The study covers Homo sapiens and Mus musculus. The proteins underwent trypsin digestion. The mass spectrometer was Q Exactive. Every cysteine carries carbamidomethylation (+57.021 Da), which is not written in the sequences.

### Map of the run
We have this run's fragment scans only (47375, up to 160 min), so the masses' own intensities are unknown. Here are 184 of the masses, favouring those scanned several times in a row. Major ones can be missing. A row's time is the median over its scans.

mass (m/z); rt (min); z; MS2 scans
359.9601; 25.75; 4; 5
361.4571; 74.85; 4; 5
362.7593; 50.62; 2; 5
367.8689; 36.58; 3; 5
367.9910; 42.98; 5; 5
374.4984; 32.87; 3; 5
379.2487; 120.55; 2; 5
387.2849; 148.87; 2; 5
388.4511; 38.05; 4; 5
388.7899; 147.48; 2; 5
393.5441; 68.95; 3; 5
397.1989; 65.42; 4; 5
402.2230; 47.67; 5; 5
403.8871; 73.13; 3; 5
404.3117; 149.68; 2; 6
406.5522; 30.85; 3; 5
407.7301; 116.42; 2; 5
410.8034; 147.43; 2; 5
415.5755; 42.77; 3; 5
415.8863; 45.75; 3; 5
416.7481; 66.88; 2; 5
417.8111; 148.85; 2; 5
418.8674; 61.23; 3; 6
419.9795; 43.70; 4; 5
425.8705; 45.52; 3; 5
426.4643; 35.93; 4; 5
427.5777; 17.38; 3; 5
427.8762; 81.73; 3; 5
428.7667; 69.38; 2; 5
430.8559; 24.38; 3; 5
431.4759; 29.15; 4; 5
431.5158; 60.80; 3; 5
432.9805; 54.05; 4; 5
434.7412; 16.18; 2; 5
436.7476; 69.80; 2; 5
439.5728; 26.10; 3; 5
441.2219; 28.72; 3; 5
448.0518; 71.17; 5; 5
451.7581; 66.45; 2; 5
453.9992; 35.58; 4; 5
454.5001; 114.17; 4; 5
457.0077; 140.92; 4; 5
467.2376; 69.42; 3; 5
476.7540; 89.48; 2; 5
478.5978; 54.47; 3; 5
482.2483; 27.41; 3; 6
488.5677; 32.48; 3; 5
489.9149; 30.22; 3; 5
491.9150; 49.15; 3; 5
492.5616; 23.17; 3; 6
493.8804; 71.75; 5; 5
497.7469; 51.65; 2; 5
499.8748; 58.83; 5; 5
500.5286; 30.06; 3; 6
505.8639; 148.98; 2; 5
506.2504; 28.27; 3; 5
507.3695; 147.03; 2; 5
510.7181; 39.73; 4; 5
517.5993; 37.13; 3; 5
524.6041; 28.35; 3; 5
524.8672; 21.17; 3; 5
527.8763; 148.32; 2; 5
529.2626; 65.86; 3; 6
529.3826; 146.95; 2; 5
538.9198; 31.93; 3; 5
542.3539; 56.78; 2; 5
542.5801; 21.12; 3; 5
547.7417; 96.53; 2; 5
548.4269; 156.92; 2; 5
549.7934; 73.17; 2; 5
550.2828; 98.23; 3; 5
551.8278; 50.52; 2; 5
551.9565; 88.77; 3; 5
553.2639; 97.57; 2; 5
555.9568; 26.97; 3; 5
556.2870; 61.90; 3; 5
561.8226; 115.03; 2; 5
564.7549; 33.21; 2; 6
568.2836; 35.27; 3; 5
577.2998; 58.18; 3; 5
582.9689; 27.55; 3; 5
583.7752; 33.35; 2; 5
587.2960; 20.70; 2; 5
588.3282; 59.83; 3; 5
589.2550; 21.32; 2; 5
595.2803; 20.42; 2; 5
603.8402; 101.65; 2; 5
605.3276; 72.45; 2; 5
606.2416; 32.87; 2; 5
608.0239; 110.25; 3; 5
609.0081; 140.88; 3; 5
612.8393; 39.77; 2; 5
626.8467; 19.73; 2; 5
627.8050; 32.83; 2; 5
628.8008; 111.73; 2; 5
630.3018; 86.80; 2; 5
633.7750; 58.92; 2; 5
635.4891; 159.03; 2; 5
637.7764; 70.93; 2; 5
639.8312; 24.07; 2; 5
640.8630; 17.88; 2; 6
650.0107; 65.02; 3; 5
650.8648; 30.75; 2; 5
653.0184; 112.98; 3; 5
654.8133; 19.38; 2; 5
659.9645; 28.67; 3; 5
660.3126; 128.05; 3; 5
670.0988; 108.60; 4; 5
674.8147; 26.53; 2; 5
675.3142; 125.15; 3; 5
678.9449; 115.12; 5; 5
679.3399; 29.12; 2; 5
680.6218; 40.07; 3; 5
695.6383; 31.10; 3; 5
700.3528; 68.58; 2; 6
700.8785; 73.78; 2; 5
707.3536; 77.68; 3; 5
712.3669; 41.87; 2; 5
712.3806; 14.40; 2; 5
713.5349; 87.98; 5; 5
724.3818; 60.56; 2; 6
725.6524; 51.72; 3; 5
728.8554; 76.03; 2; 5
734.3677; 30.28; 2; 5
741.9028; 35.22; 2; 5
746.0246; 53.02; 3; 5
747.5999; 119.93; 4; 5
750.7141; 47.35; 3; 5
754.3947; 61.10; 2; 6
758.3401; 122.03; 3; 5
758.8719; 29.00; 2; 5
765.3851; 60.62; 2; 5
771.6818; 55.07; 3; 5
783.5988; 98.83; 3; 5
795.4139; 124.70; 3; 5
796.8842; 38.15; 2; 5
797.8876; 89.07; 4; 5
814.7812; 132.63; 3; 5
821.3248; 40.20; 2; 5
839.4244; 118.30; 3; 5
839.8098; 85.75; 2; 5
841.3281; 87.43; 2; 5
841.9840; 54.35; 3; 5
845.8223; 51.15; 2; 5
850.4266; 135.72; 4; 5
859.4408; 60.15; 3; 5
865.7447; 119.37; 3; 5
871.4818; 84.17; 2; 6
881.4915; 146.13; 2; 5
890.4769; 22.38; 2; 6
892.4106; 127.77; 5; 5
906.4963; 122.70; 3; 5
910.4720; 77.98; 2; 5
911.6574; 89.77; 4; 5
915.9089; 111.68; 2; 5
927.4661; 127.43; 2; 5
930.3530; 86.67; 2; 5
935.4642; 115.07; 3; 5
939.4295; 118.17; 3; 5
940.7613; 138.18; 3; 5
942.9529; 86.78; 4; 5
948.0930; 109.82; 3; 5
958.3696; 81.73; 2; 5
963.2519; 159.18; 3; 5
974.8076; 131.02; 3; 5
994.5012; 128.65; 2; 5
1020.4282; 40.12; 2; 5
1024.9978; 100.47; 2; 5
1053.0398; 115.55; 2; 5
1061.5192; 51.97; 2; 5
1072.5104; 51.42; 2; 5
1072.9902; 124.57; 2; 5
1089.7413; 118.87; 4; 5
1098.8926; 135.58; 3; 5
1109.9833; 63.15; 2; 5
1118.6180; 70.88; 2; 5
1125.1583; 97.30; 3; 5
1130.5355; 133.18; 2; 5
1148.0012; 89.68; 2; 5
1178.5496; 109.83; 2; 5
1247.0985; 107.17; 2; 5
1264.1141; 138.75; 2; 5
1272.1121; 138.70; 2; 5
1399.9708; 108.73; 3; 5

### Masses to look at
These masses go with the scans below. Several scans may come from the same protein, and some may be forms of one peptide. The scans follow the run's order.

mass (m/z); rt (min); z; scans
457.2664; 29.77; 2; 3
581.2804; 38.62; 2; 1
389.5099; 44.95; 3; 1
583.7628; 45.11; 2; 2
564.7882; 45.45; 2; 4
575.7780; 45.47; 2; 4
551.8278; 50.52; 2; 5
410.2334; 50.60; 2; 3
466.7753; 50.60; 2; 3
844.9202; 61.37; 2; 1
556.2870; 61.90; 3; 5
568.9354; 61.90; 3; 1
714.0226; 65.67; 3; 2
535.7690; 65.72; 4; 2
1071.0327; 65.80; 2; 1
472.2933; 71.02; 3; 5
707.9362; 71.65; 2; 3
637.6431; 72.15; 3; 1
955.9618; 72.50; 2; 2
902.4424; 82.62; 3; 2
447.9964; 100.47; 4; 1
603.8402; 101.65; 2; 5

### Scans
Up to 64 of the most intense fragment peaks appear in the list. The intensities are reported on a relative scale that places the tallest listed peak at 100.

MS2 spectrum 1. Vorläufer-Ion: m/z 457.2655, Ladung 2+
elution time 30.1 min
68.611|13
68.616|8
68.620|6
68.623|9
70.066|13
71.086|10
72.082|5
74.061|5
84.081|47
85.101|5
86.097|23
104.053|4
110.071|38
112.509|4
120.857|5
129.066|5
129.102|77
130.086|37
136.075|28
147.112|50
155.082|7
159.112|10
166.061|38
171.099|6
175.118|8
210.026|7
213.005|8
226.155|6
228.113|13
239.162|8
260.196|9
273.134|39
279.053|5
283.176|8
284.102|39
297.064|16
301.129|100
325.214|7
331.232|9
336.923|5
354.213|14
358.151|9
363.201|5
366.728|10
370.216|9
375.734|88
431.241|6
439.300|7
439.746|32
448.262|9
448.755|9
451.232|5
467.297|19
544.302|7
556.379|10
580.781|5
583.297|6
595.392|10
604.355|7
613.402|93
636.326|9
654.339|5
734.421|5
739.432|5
Matched peaks:
imm P	70.066
imm K-17	84.081
imm L/I	86.097
imm H	110.071
y1-18	129.102
y1-17	130.086
imm Y	136.075
y1	147.112
int. GP	155.082
int. PK	226.155
y2	260.196
a2	273.134
int. GPK	283.176
b2	301.129
y3	331.232
int. GPKA	354.213
b3	358.151
y7^2	375.734
parent-18^2	448.262
parent-17^2	448.755
y5	556.379
b5	583.297
y6	613.402
b6-18	636.326
b6	654.339
Suggested sequence: YHGPKALK
Est. probability: 0.99
Runners-up: none close
From: Clustered mitochondria protein homolog (Cluh, Q5SW19, Mus musculus)

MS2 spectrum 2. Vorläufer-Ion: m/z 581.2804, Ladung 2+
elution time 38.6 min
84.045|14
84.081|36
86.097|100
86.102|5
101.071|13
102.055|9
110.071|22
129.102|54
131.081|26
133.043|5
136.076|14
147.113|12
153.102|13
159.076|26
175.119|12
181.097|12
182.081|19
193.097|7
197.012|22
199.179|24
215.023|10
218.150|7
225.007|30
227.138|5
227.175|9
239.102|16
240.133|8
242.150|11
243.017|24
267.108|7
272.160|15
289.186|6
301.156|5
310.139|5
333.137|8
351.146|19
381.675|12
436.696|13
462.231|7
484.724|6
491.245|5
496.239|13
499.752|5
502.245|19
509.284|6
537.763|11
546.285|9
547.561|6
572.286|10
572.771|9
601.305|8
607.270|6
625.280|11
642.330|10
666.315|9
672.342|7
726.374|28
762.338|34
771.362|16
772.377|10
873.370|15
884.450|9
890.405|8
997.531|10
Matched peaks:
imm E-18	84.045
imm K-17	84.081
imm L/I	86.097
imm Q	101.071
imm E	102.055
imm H	110.071
a2	131.081
imm Y	136.076
b2	159.076
y1	182.081
y2	239.102
int. LQ	242.150
int. HE	267.108
b3	272.160
y6^2	381.675
y7-18^2	436.696
b8^2	462.231
y4	496.239
y8^2	502.245
y9^2	537.763
parent-17^2	572.771
y5-18	607.270
y5	625.280
b6	666.315
y6	762.338
y7-17	873.370
y7	890.405
Suggested sequence: SALQHEKEGY
Est. probability: 0.99
Runners-up: none close
From: Clustered mitochondria protein homolog (Cluh, Q5SW19, Mus musculus)

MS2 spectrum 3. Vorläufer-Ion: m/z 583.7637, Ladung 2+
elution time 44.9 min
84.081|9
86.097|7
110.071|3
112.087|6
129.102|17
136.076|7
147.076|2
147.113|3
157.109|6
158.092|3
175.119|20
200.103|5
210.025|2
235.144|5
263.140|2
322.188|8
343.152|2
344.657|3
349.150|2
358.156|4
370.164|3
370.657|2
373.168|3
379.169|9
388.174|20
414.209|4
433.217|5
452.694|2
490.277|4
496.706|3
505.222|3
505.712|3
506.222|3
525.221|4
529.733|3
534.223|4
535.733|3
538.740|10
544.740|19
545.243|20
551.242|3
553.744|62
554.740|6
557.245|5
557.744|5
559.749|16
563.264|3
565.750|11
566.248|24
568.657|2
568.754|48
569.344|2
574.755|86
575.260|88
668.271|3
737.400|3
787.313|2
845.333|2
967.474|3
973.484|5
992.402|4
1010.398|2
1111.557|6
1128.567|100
Matched peaks:
imm K-17	84.081
imm R-17	112.087
imm Y	136.076
y1-18	157.109
y1-17	158.092
y1	175.119
a2	235.144
b2	263.140
y2	322.188
y3-18	433.217
y7^2	452.694
b8^2	496.706
y8-18^2	525.221
y8^2	534.223
parent-18^2	574.755
parent-18^2 iso1	575.260
y6	737.400
b7	845.333
b8	992.402
Suggested sequence: VYESKAEFR and a calcium ion in place of two protons (+37.947 Da), position not fixed by the fragments
Est. probability: 0.40
Runners-up: none close
From: Clustered mitochondria protein homolog (Cluh, Q5SW19, Mus musculus), if the peptide is right

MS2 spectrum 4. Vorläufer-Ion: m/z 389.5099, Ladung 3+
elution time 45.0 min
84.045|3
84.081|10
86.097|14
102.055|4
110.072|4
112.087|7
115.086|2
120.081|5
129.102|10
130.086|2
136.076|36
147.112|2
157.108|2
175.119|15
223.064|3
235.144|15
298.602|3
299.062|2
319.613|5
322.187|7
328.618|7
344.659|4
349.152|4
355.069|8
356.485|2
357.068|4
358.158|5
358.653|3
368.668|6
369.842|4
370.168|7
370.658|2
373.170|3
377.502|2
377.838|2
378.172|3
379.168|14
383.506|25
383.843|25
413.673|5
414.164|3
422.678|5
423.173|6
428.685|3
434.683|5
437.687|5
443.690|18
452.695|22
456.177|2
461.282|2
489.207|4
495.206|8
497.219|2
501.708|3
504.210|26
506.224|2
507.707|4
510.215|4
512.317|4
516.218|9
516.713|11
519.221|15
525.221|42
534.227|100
Matched peaks:
imm E-18	84.045
imm K-17	84.081
imm E	102.055
imm R-17	112.087
imm F	120.081
imm Y	136.076
y1-18	157.108
y1	175.119
a2	235.144
y2	322.187
y8^3	356.485
b6^2	358.653
parent-18^3	383.506
parent-18^3 iso1	383.843
b7-18^2	414.164
b7^2	423.173
y7-18^2	443.690
y7^2	452.695
y8-18^2	525.221
y8^2	534.227
Suggested sequence: VYESKAEFR and a calcium ion in place of two protons (+37.947 Da), position not fixed by the fragments
Est. probability: 0.80
Runners-up: none close
From: Clustered mitochondria protein homolog (Cluh, Q5SW19, Mus musculus), if the peptide is right

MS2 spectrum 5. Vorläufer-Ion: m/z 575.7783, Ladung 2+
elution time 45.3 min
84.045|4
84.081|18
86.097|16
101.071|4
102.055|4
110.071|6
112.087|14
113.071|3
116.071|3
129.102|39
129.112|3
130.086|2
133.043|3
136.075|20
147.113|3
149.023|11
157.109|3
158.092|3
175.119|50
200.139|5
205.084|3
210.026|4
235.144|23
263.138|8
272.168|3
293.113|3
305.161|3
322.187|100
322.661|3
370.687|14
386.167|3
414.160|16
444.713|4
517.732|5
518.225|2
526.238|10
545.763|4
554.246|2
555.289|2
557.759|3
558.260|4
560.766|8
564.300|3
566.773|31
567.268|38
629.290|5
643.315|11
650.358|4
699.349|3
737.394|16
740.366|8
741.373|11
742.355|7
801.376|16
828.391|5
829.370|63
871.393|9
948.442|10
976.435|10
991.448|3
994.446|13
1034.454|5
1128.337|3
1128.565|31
Matched peaks:
imm E-18	84.045
imm K-17	84.081
imm E	102.055
imm R-17	112.087
imm R	129.112
imm Y	136.075
y1-18	157.109
y1-17	158.092
y1	175.119
int. KA	200.139
a2	235.144
b2	263.138
y2-17	305.161
y2	322.187
a3	386.167
b3	414.160
y7^2	444.713
y8-17^2	517.732
y8^2	526.238
parent-18^2	566.773
parent-17^2	567.268
b5	629.290
y5	650.358
y6	737.394
a7	801.376
b7	829.370
y7-17	871.393
a8	948.442
b8	976.435
y8-17	1034.454
Suggested sequence: VYESKAEFR, carrying a sodium ion in place of a proton (+21.982 Da) at an undetermined site
Est. probability: 0.90
Runners-up: none close
From: Clustered mitochondria protein homolog (Cluh, Q5SW19, Mus musculus)

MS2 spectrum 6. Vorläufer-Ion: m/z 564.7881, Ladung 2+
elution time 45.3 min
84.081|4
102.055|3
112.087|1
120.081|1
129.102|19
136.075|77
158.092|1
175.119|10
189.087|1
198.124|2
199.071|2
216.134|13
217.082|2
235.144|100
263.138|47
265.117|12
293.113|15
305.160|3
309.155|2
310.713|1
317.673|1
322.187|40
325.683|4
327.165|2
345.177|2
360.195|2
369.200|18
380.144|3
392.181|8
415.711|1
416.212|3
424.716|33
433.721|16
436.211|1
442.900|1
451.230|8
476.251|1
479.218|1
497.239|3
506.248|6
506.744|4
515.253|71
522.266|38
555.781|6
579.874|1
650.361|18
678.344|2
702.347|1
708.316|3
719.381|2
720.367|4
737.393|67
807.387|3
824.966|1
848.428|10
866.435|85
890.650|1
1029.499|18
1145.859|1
Against scan 5, the neutral mass is about 21.98 Da lighter. The peaks in common include that scan's b2, y1, y2, y5 and y6. Shifted by that mass, divided by the ion's charge: scan 5's b3 to 392.181, b7 to 807.387, y7^2 to 433.721, y8^2 to 515.253.
Matched peaks:
imm K-17	84.081
imm E	102.055
imm R-17	112.087
imm F	120.081
imm Y	136.075
y1-17	158.092
y1	175.119
int. ES-28	189.087
int. SK-18	198.124
int. ES-18	199.071
int. SK	216.134
int. ES	217.082
a2	235.144
b2	263.138
int. YE-28	265.117
int. YE	293.113
y2-17	305.160
y2	322.187
y5^2	325.683
int. ESK-18	327.165
int. ESK	345.177
y6-18^2	360.195
y6^2	369.200
int. YES	380.144
b3	392.181
int. ESKA	416.212
y7-18^2	424.716
y7^2	433.721
y3	451.230
int. KAEF	476.251
y8-18^2	506.248
y8-17^2	506.744
y8^2	515.253
y4	522.266
parent-18^2	555.781
y5	650.361
b6	678.344
y6-18	719.381
y6-17	720.367
y6	737.393
b7	807.387
y7-18	848.428
y7	866.435
y8	1029.499
Suggested sequence: VYESKAEFR
Est. probability: 0.99
Runners-up: none close
From: Clustered mitochondria protein homolog (Cluh, Q5SW19, Mus musculus)

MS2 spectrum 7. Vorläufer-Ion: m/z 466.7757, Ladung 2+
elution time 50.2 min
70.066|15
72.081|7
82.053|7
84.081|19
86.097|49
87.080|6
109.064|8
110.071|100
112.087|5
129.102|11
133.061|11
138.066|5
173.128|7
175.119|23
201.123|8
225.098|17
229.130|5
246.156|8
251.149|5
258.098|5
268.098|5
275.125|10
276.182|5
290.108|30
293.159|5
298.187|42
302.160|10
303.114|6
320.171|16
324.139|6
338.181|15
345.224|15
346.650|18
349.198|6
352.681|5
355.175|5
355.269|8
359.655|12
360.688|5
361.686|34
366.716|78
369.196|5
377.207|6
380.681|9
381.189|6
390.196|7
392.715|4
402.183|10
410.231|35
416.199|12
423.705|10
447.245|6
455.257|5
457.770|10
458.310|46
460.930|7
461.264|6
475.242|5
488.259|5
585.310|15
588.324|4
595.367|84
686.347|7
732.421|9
Matched peaks:
imm V	72.081
imm L/I	86.097
imm H	110.071
imm R-17	112.087
a2	173.128
y1	175.119
b2	201.123
int. SH	225.098
y2-17	229.130
y2	246.156
int. HL	251.149
int. HH	275.125
y5^2	298.187
b3-18	320.171
b3	338.181
y3	345.224
y6^2	366.716
y7^2	410.231
a4	447.245
parent-18^2	457.770
y4	458.310
b4	475.242
b5	588.324
y5	595.367
y6	732.421
Suggested sequence: LSHHLVAR
Est. probability: 0.99
Runners-up: none close
From: Clustered mitochondria protein homolog (Cluh, Q5SW19, Mus musculus)

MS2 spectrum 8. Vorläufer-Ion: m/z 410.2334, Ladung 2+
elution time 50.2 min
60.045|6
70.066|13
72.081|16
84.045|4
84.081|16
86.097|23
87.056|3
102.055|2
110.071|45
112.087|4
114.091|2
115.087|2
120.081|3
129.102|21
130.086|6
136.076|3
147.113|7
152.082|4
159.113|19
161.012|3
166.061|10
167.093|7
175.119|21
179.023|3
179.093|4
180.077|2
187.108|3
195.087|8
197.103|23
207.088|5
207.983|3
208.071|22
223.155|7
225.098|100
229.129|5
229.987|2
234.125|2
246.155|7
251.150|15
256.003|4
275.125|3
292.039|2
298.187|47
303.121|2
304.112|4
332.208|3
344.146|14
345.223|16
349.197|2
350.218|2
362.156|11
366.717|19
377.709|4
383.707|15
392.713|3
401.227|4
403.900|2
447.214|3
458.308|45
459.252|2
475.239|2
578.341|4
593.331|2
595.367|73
Compared with scan 7, this peptide measures about 113.08 Da lighter. Shared peaks include scan 7's y1, y2, y3, y4, y5, y5^2 and y6^2. Shifted by that mass: scan 7's b3 to 225.098 (b2 here), b4 to 362.156 (b3 here), b5 to 475.239 (b4 here).
Matched peaks:
a1	60.045
imm V	72.081
imm L/I	86.097
imm H	110.071
imm R-17	112.087
y1	175.119
a2	197.103
b2-18	207.088
int. HL-28	223.155
b2	225.098
y2-17	229.129
y2	246.155
int. HL	251.150
int. HH	275.125
y5^2	298.187
b3-18	344.146
y3	345.223
int. HLV	350.218
b3	362.156
y6^2	366.717
parent-18^2	401.227
y4	458.308
b4	475.239
y5-17	578.341
y5	595.367
Suggested sequence: SHHLVAR
Est. probability: 0.99
Runners-up: none close
From: Clustered mitochondria protein homolog (Cluh, Q5SW19, Mus musculus)

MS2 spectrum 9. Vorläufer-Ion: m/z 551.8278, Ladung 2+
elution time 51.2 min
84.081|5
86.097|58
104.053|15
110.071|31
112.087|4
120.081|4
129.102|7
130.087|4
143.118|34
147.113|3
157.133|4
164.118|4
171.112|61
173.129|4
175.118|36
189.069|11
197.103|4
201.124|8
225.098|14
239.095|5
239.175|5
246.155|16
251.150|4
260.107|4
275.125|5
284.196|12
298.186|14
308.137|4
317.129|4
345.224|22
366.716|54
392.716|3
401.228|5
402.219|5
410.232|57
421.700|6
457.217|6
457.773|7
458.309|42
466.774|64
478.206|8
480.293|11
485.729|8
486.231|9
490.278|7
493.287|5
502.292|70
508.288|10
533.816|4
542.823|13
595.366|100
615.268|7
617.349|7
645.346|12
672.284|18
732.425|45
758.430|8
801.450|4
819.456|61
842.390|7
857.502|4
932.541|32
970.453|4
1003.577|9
Against scan 7, the neutral mass is about 170.10 Da heavier. The peaks in common include that scan's y2, y3, y4, y5, y5^2, y6, y6^2 and y7^2. Moved by the same mass: scan 7's b3 to 508.288 (b5 here), b4 to 645.346 (b6 here), b5 to 758.430 (b7 here).
Matched peaks:
imm L/I	86.097
imm H	110.071
imm R-17	112.087
a2	143.118
b2	171.112
int. LS-28	173.129
y1	175.118
int. SH-28	197.103
int. LS	201.124
int. SH	225.098
y2	246.155
int. HL	251.150
int. HH	275.125
b3	284.196
y5^2	298.186
y3	345.224
y6^2	366.716
y7-18^2	401.228
y7^2	410.232
y8-18^2	457.773
y4	458.309
y8^2	466.774
a5	480.293
b5-18	490.278
y9-18^2	493.287
y9^2	502.292
b5	508.288
parent-18^2	542.823
y5	595.366
a6	617.349
b6	645.346
y6	732.425
b7	758.430
y7-18	801.450
y7	819.456
b8	857.502
y8	932.541
y9	1003.577
Suggested sequence: VALSHHLVAR
Est. probability: 0.99
Runners-up: none close
From: Clustered mitochondria protein homolog (Cluh, Q5SW19, Mus musculus)
Probably mixed in: MGAGLGHGMDR (2+, m/z 551.25): b2 189.069, b3 260.107, b4 317.129, y4 478.206, y5 615.268, y6 672.284, y8 842.390, y10 970.453

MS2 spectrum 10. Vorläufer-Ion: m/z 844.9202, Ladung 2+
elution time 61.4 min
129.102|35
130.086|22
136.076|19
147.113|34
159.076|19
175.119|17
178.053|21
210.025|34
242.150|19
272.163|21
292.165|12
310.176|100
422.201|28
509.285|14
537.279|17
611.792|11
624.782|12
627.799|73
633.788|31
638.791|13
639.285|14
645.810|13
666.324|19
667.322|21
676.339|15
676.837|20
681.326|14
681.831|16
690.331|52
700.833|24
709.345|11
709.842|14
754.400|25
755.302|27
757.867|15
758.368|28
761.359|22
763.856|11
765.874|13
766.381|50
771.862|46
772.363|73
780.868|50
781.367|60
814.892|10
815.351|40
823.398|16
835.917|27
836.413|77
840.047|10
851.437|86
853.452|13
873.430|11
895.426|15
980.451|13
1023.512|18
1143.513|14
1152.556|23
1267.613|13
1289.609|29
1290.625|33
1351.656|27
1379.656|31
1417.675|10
Against scan 2, the neutral mass is about 527.28 Da heavier. The peaks in common include scan 2's b2, b3 and b6. Moved by the same mass, divided by the ion's charge: that scan's y4 to 1023.512 (y8 here), y5 to 1152.556 (y9 here), y6 to 1289.609 (y10 here), y7 to 1417.675 (y11 here), y8^2 to 765.874 (y12^2 here).
Matched peaks:
y1-18	129.102
y1-17	130.086
imm Y	136.076
y1	147.113
b2	159.076
int. LQ	242.150
b3	272.163
y2-18	292.165
y2	310.176
a5	509.285
b5	537.279
b11-18^2	624.782
b11^2	633.788
b6	666.324
b12-18^2	681.326
b12-18^2 iso1	681.831
b12^2	690.331
y11-17^2	700.833
y11^2	709.345
y11^2 iso1	709.842
y12^2	765.874
b13^2	771.862
b13^2 iso1	772.363
parent-18^2	835.917
parent-17^2	836.413
y7	895.426
y8	1023.512
y9	1152.556
y10	1289.609
a12	1351.656
b12	1379.656
y11	1417.675
Suggested sequence: SALQHEKEGYTIYK plus a sodium ion in place of a proton (+21.982 Da), site not determined
Est. probability: 0.90
Runners-up: none close
From: Clustered mitochondria protein homolog (Cluh, Q5SW19, Mus musculus)

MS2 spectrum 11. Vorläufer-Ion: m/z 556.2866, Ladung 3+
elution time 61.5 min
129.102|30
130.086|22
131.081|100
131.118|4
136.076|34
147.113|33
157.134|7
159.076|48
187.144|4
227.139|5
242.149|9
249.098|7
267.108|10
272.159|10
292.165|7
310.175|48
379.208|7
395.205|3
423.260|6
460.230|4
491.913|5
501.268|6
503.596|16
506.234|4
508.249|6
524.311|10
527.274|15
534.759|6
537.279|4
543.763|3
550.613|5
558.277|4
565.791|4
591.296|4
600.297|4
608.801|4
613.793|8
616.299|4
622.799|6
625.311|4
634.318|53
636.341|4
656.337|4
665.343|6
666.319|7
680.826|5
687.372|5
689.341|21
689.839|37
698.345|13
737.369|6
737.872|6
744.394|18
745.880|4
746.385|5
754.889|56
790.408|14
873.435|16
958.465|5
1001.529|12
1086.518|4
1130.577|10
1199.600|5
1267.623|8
Compared with scan 10, this peptide measures about 21.99 Da lighter. Shared peaks include scan 10's b2, b3, b5, b6, y1 and y2. Moved by the same mass, divided by the ion's charge: that scan's b11^2 to 622.799, y7 to 873.435, y8 to 1001.529, y9 to 1130.577, y10 to 1267.623.
Matched peaks:
y1-18	129.102
y1-17	130.086
a2	131.081
imm Y	136.076
y1	147.113
b2	159.076
int. LQ	242.149
int. HE-18	249.098
int. HE	267.108
b3	272.159
y2-18	292.165
y2	310.175
int. LQH	379.208
int. HEK	395.205
y3	423.260
y8^2	501.268
y12^3	503.596
int. LQHE	508.249
y4	524.311
y13^3	527.274
b5	537.279
parent-17^3	550.613
y9^2	565.791
b11-18^2	613.793
b11^2	622.799
y10-18^2	625.311
y10^2	634.318
b6	666.319
y5	687.372
y11-18^2	689.341
y11-17^2	689.839
y11^2	698.345
y6	744.394
y12-18^2	745.880
y12-17^2	746.385
y12^2	754.889
y13^2	790.408
y7	873.435
y8	1001.529
y9	1130.577
y10	1267.623
Suggested sequence: SALQHEKEGYTIYK
Est. probability: 0.99
Runners-up: none close
From: Clustered mitochondria protein homolog (Cluh, Q5SW19, Mus musculus)

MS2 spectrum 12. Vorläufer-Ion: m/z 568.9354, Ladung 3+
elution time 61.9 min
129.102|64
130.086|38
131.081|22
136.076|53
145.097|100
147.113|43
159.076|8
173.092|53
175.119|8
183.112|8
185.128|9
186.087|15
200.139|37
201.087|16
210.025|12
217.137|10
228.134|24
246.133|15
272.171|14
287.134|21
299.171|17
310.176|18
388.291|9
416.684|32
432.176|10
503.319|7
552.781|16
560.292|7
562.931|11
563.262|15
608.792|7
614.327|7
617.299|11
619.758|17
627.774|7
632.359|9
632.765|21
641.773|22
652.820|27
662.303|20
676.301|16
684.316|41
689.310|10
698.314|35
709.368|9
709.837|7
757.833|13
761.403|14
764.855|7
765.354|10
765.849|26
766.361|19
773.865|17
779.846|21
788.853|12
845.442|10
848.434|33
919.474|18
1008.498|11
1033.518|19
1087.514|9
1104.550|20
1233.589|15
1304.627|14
Matched peaks:
y1-18	129.102
y1-17	130.086
a2	131.081
imm Y	136.076
y1	147.113
b2	159.076
y2	310.176
b7^2	416.684
parent-18^3	562.931
parent-17^3	563.262
b11-18^2	632.765
b11^2	641.773
b12-18^2	689.310
b12^2	698.314
y12-18^2	764.855
y12-17^2	765.354
y12^2	773.865
b13^2	779.846
Suggested sequence: SALQHEKEGYTIYK and a calcium ion in place of two protons (+37.947 Da), position not fixed by the fragments
Est. probability: 0.40
Runners-up: none close
From: Clustered mitochondria protein homolog (Cluh, Q5SW19, Mus musculus), if the peptide is right

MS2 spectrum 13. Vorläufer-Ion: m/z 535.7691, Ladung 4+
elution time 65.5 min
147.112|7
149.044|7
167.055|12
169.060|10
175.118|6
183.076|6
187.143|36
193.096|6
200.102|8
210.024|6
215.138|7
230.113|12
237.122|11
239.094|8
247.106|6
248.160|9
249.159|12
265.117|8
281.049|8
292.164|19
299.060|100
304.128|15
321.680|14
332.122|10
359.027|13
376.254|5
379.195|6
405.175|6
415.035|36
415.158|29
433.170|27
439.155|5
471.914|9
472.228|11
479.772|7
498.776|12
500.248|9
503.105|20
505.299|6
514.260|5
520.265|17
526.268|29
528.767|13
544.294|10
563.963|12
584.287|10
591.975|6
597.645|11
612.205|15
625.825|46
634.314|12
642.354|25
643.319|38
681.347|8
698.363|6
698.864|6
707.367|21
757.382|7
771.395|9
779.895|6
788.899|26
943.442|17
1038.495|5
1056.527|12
Matched peaks:
y1	147.112
b2-18	169.060
int. TI-28	187.143
int. TI	215.138
int. TQ	230.113
int. YT-28	237.122
int. YT-18	247.106
y2	248.160
int. YT	265.117
int. YK	292.164
y5^2	321.680
b3-18	332.122
y3	376.254
y6^2	379.195
b4-18	433.170
int. GEDH	439.155
y12^3	471.914
y8^2	472.228
y4	505.299
y13^3	526.268
y9^2	528.767
y14^3	563.963
y10-17^2	584.287
y15^3	597.645
y11-18^2	634.314
y5	642.354
y11^2	643.319
y12-18^2	698.363
y12-18^2 iso1	698.864
y12^2	707.367
y6	757.382
y13-18^2	779.895
y13^2	788.899
y8	943.442
y9	1056.527
Suggested sequence: EGYTIYKTQLGEDHEKTK
Est. probability: 0.99
Runners-up: none close
From: Clustered mitochondria protein homolog (Cluh, Q5SW19, Mus musculus)

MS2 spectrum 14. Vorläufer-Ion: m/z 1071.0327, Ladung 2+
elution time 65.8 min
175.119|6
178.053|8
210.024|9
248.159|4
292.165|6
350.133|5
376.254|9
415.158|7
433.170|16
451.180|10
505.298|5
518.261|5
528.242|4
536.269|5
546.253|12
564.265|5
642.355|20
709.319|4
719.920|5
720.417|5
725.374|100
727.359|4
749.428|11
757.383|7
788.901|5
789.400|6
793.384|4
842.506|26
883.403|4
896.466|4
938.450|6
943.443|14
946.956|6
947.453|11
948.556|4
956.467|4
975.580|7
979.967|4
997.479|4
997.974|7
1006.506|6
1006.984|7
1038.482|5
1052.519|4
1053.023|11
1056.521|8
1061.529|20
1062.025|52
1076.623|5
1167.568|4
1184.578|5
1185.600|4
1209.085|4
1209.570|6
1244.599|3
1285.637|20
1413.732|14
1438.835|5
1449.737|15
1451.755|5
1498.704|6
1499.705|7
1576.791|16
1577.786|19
Matched peaks:
y2	248.159
int. YK	292.165
b3	350.133
y3	376.254
b4-18	433.170
b4	451.180
y4	505.298
a5	536.269
b5-18	546.253
b5	564.265
y5	642.355
b6-18	709.319
y6	757.383
y13^2	788.901
y13^2 iso1	789.400
b8-18	938.450
y8	943.443
b16^2	946.956
b16^2 iso1	947.453
b8	956.467
b17^2	997.479
b17^2 iso1	997.974
y9	1056.521
parent-18^2	1061.529
parent-17^2	1062.025
y10-17	1167.568
y10	1184.578
y11	1285.637
y12	1413.732
b13	1498.704
b13 iso1	1499.705
y13	1576.791
y13 iso1	1577.786
Suggested sequence: EGYTIYKTQLGEDHEKTK at M+1
Est. probability: 0.99
Runners-up: none close
From: Clustered mitochondria protein homolog (Cluh, Q5SW19, Mus musculus)

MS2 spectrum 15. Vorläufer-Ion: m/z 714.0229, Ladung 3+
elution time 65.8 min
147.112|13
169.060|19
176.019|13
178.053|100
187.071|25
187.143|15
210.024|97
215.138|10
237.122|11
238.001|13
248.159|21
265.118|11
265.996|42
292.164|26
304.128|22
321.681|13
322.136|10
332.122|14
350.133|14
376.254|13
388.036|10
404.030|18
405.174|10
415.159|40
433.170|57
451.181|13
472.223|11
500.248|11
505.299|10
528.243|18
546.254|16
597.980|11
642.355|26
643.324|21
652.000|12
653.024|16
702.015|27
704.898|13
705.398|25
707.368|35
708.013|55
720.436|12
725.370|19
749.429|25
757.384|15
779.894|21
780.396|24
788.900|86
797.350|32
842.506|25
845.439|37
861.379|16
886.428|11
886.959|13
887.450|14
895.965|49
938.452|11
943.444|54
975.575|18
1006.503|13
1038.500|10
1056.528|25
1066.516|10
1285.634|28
Same neutral mass as scan 13, in a different charge state and at about the same time. The peaks in common include scan 13's y5^2, y6, y8, y8^2, y9, y11^2, y12^2 and y13^2.
Matched peaks:
y1	147.112
b2-18	169.060
b2	187.071
int. TI-28	187.143
int. TI	215.138
int. YT-28	237.122
y2	248.159
int. YT	265.118
int. YK	292.164
y5^2	321.681
a3	322.136
b3-18	332.122
b3	350.133
y3	376.254
b4-18	433.170
b4	451.181
y8^2	472.223
y4	505.299
b5-18	546.254
y5	642.355
y11^2	643.324
y16^3	652.000
y12^2	707.368
parent-18^3	708.013
y6	757.384
y13-18^2	779.894
y13-18^2 iso1	780.396
y13^2	788.900
y14^2	845.439
y7	886.428
y15-18^2	886.959
y15-17^2	887.450
y15^2	895.965
b8-18	938.452
y8	943.444
y9	1056.528
b9-18	1066.516
y11	1285.634
Suggested sequence: EGYTIYKTQLGEDHEKTK
Est. probability: 0.99
Runners-up: none close
From: Clustered mitochondria protein homolog (Cluh, Q5SW19, Mus musculus)

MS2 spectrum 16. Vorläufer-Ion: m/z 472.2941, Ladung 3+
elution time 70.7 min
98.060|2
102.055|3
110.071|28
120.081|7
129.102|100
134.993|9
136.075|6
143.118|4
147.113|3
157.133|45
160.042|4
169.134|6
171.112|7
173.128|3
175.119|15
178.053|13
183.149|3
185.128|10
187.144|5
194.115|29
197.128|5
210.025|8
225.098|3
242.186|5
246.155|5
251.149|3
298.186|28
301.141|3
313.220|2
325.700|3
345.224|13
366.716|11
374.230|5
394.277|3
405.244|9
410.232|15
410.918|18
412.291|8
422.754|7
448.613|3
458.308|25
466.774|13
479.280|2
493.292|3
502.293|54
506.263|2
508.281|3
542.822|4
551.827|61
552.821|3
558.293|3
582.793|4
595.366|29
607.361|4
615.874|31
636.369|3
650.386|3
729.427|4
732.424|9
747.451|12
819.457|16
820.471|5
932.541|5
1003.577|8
Against scan 9, the neutral mass is about 312.22 Da heavier. The peaks in common include that scan's y6, y6^2, y7, y7^2, y8, y8^2, y9 and y9^2.
Matched peaks:
imm H	110.071
int. VA-28	143.118
a2	157.133
int. VA	171.112
y1	175.119
b2	185.128
int. SH	225.098
int. LK	242.186
y2	246.155
int. HL	251.149
y5^2	298.186
b3	313.220
y3	345.224
y6^2	366.716
b4-18	394.277
y7^2	410.232
y11^3	410.918
b4	412.291
y12^3	448.613
y4	458.308
y8^2	466.774
b9^2	479.280
y9-18^2	493.292
y9^2	502.293
y10-18^2	542.822
y10^2	551.827
y5	595.366
y11-17^2	607.361
y11^2	615.874
y6	732.424
y7	819.457
y8	932.541
y9	1003.577
Suggested sequence: ALKVALSHHLVAR
Est. probability: 0.99
Runners-up: none close
From: Clustered mitochondria protein homolog (Cluh, Q5SW19, Mus musculus)

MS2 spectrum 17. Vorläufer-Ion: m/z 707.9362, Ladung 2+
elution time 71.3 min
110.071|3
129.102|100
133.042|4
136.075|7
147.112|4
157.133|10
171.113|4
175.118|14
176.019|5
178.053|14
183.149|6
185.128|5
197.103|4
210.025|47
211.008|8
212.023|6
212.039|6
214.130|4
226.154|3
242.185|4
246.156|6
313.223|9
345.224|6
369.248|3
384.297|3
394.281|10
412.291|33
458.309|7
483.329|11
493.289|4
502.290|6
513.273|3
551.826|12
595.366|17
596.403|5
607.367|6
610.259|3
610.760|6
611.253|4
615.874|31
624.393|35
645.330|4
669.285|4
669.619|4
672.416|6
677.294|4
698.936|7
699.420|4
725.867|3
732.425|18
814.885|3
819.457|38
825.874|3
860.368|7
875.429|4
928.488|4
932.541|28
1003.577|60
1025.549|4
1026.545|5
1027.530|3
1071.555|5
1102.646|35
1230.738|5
The same neutral mass as scan 16, at another charge. Shared peaks include scan 16's y5, y6, y7, y8, y9, y9^2, y10^2 and y11^2.
Matched peaks:
imm H	110.071
a2	157.133
int. VA	171.113
y1	175.118
b2	185.128
int. LK	242.185
y2	246.156
b3	313.223
y3	345.224
a4	384.297
b4-18	394.281
b4	412.291
y4	458.309
b5	483.329
y9-18^2	493.289
y9^2	502.290
y10^2	551.826
y5	595.366
y11^2	615.874
y12^2	672.416
parent-18^2	698.936
parent-17^2	699.420
y6	732.425
y7	819.457
y8	932.541
y9	1003.577
y10	1102.646
y11	1230.738
Suggested sequence: ALKVALSHHLVAR
Est. probability: 0.99
Runners-up: none close
From: Clustered mitochondria protein homolog (Cluh, Q5SW19, Mus musculus)

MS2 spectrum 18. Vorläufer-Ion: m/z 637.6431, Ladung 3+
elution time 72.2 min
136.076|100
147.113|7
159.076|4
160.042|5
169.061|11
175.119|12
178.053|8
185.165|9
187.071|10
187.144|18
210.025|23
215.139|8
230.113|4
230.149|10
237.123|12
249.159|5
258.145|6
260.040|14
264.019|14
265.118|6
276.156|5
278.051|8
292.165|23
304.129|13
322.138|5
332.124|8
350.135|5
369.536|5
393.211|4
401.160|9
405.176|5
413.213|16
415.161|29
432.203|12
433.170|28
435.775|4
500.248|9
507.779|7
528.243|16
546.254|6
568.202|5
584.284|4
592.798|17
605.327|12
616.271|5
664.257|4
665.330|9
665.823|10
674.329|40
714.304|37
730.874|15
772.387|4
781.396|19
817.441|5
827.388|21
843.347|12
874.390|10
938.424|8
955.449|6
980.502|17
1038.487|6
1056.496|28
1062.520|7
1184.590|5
Against scan 15, the neutral mass is about 229.14 Da lighter. Recurring here: that scan's b2, b3 and y1. Moved by the same mass: scan 15's y4 to 276.156 (y2 here), y5 to 413.213 (y3 here), y6 to 528.243 (y4 here), y8 to 714.304 (y6 here), y9 to 827.388 (y7 here).
Matched peaks:
imm Y	136.076
y1	147.113
a2	159.076
b2-18	169.061
b2	187.071
int. TI-28	187.144
int. TI	215.139
int. TQ	230.113
int. KT	230.149
int. YT-28	237.123
y2-18	258.145
int. YT	265.118
y2	276.156
int. YK	292.165
a3	322.138
b3-18	332.124
b3	350.135
int. YKT	393.211
y3	413.213
b4-18	433.170
y4	528.243
b5-18	546.254
y10-17^2	584.284
y10^2	592.798
y11-18^2	665.330
y11-17^2	665.823
y11^2	674.329
y6	714.304
y12^2	730.874
y13-18^2	772.387
y13^2	781.396
y7	827.388
b15-17^2	874.390
y8-17	938.424
y8	955.449
y9-18	1038.487
y9	1056.496
y10	1184.590
Suggested sequence: EGYTIYKTQLGEDHEK
Est. probability: 0.99
Runners-up: none close
From: Clustered mitochondria protein homolog (Cluh, Q5SW19, Mus musculus)

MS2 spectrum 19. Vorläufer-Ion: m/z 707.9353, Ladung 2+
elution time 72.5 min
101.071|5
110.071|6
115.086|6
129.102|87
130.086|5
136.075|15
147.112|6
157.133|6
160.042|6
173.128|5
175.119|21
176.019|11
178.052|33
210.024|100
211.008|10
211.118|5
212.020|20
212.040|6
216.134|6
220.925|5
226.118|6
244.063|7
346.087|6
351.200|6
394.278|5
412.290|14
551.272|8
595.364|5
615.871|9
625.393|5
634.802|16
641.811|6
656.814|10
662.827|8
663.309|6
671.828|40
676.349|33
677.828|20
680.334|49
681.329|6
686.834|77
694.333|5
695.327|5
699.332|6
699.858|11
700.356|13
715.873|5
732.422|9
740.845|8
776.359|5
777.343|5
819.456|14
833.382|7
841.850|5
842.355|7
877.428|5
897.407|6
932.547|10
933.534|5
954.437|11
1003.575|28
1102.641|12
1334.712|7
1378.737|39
The same precursor as scan 17. Shared peaks include scan 17's y1, y5, y6, y7, y8, y9, y10 and y11^2.
Matched peaks:
imm H	110.071
a2	157.133
y1	175.119
b4-18	394.278
b4	412.290
y5	595.364
y11^2	615.871
y6	732.422
y7	819.456
y8	932.547
y9	1003.575
y10	1102.641
Suggested sequence: ALKVALSHHLVAR
Est. probability: 0.90
Runners-up: none close
From: Clustered mitochondria protein homolog (Cluh, Q5SW19, Mus musculus)

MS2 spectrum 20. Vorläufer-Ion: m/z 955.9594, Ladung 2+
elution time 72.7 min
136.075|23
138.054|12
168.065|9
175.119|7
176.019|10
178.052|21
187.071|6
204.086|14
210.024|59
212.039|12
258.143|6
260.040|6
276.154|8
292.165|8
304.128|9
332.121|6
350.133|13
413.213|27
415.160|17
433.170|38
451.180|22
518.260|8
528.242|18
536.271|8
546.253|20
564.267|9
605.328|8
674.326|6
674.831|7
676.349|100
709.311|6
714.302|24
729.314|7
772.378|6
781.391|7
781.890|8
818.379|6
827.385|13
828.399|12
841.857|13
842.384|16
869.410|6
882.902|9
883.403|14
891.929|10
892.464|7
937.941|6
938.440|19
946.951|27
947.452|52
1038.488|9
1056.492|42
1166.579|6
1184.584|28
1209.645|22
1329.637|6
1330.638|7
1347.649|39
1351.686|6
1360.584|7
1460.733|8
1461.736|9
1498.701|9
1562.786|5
Same neutral mass as scan 18, in a different charge state. Recurring here: scan 18's y3, y4, y6, y7, y9, y10, y11^2 and y13^2.
Matched peaks:
imm Y	136.075
b2	187.071
y2-18	258.143
y2	276.154
int. YK	292.165
b3-18	332.121
b3	350.133
y3	413.213
b4-18	433.170
b4	451.180
y4	528.242
a5	536.271
b5-18	546.253
b5	564.267
y11^2	674.326
y11^2 iso1	674.831
b6-18	709.311
y6	714.302
y13^2	781.391
y13^2 iso1	781.890
b14^2	818.379
y7	827.385
b15^2	882.902
b15^2 iso1	883.403
parent-18^2	946.951
parent-17^2	947.452
y9-18	1038.488
y9	1056.492
y10-18	1166.579
y10	1184.584
y11-18	1329.637
y11-18 iso1	1330.638
y11	1347.649
y12	1460.733
y12 iso1	1461.736
b13	1498.701
Suggested sequence: EGYTIYKTQLGEDHEK
Est. probability: 0.99
Runners-up: none close
From: Clustered mitochondria protein homolog (Cluh, Q5SW19, Mus musculus)

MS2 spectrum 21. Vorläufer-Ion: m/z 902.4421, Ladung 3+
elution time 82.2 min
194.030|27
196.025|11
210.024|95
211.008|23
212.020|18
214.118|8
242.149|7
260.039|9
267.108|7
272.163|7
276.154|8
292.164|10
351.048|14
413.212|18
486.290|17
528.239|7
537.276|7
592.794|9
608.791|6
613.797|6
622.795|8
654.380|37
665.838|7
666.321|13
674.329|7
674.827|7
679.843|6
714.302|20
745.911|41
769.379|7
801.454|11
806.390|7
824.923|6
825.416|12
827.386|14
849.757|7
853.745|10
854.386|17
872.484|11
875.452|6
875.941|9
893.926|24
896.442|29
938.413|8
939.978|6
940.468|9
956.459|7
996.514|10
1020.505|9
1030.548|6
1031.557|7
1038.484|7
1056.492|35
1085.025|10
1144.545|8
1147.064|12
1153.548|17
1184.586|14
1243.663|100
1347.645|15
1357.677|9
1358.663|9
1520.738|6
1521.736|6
Matched peaks: none
Suggested sequence: unknown

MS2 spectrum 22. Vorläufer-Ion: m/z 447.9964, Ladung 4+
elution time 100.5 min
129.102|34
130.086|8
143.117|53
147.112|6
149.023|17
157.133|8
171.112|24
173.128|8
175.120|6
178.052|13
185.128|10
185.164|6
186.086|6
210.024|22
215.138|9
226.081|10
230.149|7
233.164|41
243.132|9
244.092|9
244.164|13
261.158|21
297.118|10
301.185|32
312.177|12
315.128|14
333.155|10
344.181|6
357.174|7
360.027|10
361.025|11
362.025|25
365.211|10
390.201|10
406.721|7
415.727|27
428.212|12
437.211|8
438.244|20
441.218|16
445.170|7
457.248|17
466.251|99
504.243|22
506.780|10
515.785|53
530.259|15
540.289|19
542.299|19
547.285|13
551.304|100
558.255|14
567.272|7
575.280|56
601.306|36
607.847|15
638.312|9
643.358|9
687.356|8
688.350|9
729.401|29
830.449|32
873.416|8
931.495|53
Matched peaks:
y1-18	129.102
y1-17	130.086
int. AV-28	143.117
y1	147.112
int. AL-28	157.133
int. AV	171.112
int. AL	185.128
int. NA	186.086
int. LE-28	215.138
int. EN-18	226.081
int. TK	230.149
a2	233.164
int. LE	243.132
int. EN	244.092
y2	244.164
b2	261.158
int. ENA-18	297.118
y3	301.185
int. ENA	315.128
int. LEN	357.174
b3	390.201
y7-18^2	406.721
y7^2	415.727
int. LENA	428.212
y4	438.244
y8-18^2	457.248
y8^2	466.251
b4	504.243
y9-18^2	506.780
y9^2	515.785
y10-18^2	542.299
a5	547.285
y10^2	551.304
b5-17	558.255
b5	575.280
y5	601.306
y11^2	607.847
y12^2	643.358
y6	729.401
y7	830.449
y8	931.495
Suggested sequence: FLENALAVTTKYHGPK
Est. probability: 0.99
Runners-up: none close
From: Clustered mitochondria protein homolog (Cluh, Q5SW19, Mus musculus)

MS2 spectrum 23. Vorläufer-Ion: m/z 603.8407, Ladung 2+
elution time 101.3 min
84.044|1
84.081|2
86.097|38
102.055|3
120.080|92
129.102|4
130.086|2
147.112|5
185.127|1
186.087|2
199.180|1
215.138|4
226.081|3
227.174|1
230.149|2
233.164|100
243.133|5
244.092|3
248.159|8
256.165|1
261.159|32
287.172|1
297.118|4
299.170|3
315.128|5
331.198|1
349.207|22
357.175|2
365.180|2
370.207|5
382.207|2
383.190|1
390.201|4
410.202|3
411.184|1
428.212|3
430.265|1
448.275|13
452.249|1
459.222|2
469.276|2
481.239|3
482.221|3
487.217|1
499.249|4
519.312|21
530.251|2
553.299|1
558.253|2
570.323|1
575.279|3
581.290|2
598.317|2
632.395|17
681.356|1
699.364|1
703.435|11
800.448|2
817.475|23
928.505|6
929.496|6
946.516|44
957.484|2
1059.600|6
Relative to scan 22, this peptide measures about 582.29 Da lighter. Recurring here: scan 22's b2, b3, b5 and y1. Moved by the same mass: scan 22's y7 to 248.159 (y2 here), y8 to 349.207 (y3 here).
Matched peaks:
imm E-18	84.044
imm K-17	84.081
imm L/I	86.097
imm E	102.055
imm F	120.080
y1-18	129.102
y1-17	130.086
y1	147.112
int. AL	185.127
int. NA	186.087
int. LE-28	215.138
int. EN-18	226.081
y2-18	230.149
a2	233.164
int. LE	243.133
int. EN	244.092
y2	248.159
int. ALA	256.165
b2	261.159
int. ENA-18	297.118
int. NAL	299.170
int. ENA	315.128
y3-18	331.198
y3	349.207
int. LEN	357.175
int. NALA	370.207
b3	390.201
int. LENA	428.212
y4-18	430.265
y4	448.275
b4-17	487.217
y5	519.312
b5-17	558.253
b5	575.279
y6	632.395
y7	703.435
y8-17	800.448
y8	817.475
y9-18	928.505
y9-17	929.496
y9	946.516
y10	1059.600
Suggested sequence: FLENALAVTTK
Est. probability: 0.99
Runners-up: none close
From: Clustered mitochondria protein homolog (Cluh, Q5SW19, Mus musculus)

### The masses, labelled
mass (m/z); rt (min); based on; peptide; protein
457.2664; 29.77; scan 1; YHGPKALK; Cluh
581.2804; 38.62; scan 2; SALQHEKEGY; Cluh
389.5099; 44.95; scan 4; VYESKAEFR with a calcium ion in place of two protons (+37.947 Da); the site is not settled (uncertain); Cluh, if the peptide is right
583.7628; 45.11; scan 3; VYESKAEFR with a calcium ion in place of two protons (+37.947 Da) (unlocalised) (only a guess); Cluh, if the peptide is right
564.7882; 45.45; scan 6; VYESKAEFR; Cluh
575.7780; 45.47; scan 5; VYESKAEFR, carrying a sodium ion in place of a proton (+21.982 Da) at an undetermined site; Cluh
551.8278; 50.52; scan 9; VALSHHLVAR; Cluh
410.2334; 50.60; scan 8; SHHLVAR; Cluh
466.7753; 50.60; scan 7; LSHHLVAR; Cluh
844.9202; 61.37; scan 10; SALQHEKEGYTIYK with a sodium ion in place of a proton (+21.982 Da) (unlocalised); Cluh
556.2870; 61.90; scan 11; SALQHEKEGYTIYK; Cluh
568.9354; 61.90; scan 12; SALQHEKEGYTIYK and a calcium ion in place of two protons (+37.947 Da), position not fixed by the fragments (only a guess); Cluh, if the peptide is right
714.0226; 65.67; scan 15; EGYTIYKTQLGEDHEKTK; Cluh
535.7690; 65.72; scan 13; EGYTIYKTQLGEDHEKTK; Cluh
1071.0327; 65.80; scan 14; EGYTIYKTQLGEDHEKTK at M+1; Cluh
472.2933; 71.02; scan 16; ALKVALSHHLVAR; Cluh
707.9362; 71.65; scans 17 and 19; ALKVALSHHLVAR; Cluh
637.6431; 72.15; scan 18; EGYTIYKTQLGEDHEK; Cluh
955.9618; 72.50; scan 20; EGYTIYKTQLGEDHEK; Cluh
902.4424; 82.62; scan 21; unlabelled; -
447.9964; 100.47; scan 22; FLENALAVTTKYHGPK; Cluh
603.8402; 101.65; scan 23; FLENALAVTTK; Cluh

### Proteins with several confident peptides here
- Scans 1, 2, 5, 6, 7, 8, 9, 10, 11, 13, 14, 15, 16, 17, 18, 19, 20, 22 and 23: 12 peptides of Clustered mitochondria protein homolog (Cluh, Q5SW19, Mus musculus). These scans cover residues 1128-1190 of its 1315 residues. Scans 3, 4 and 12 may belong here too.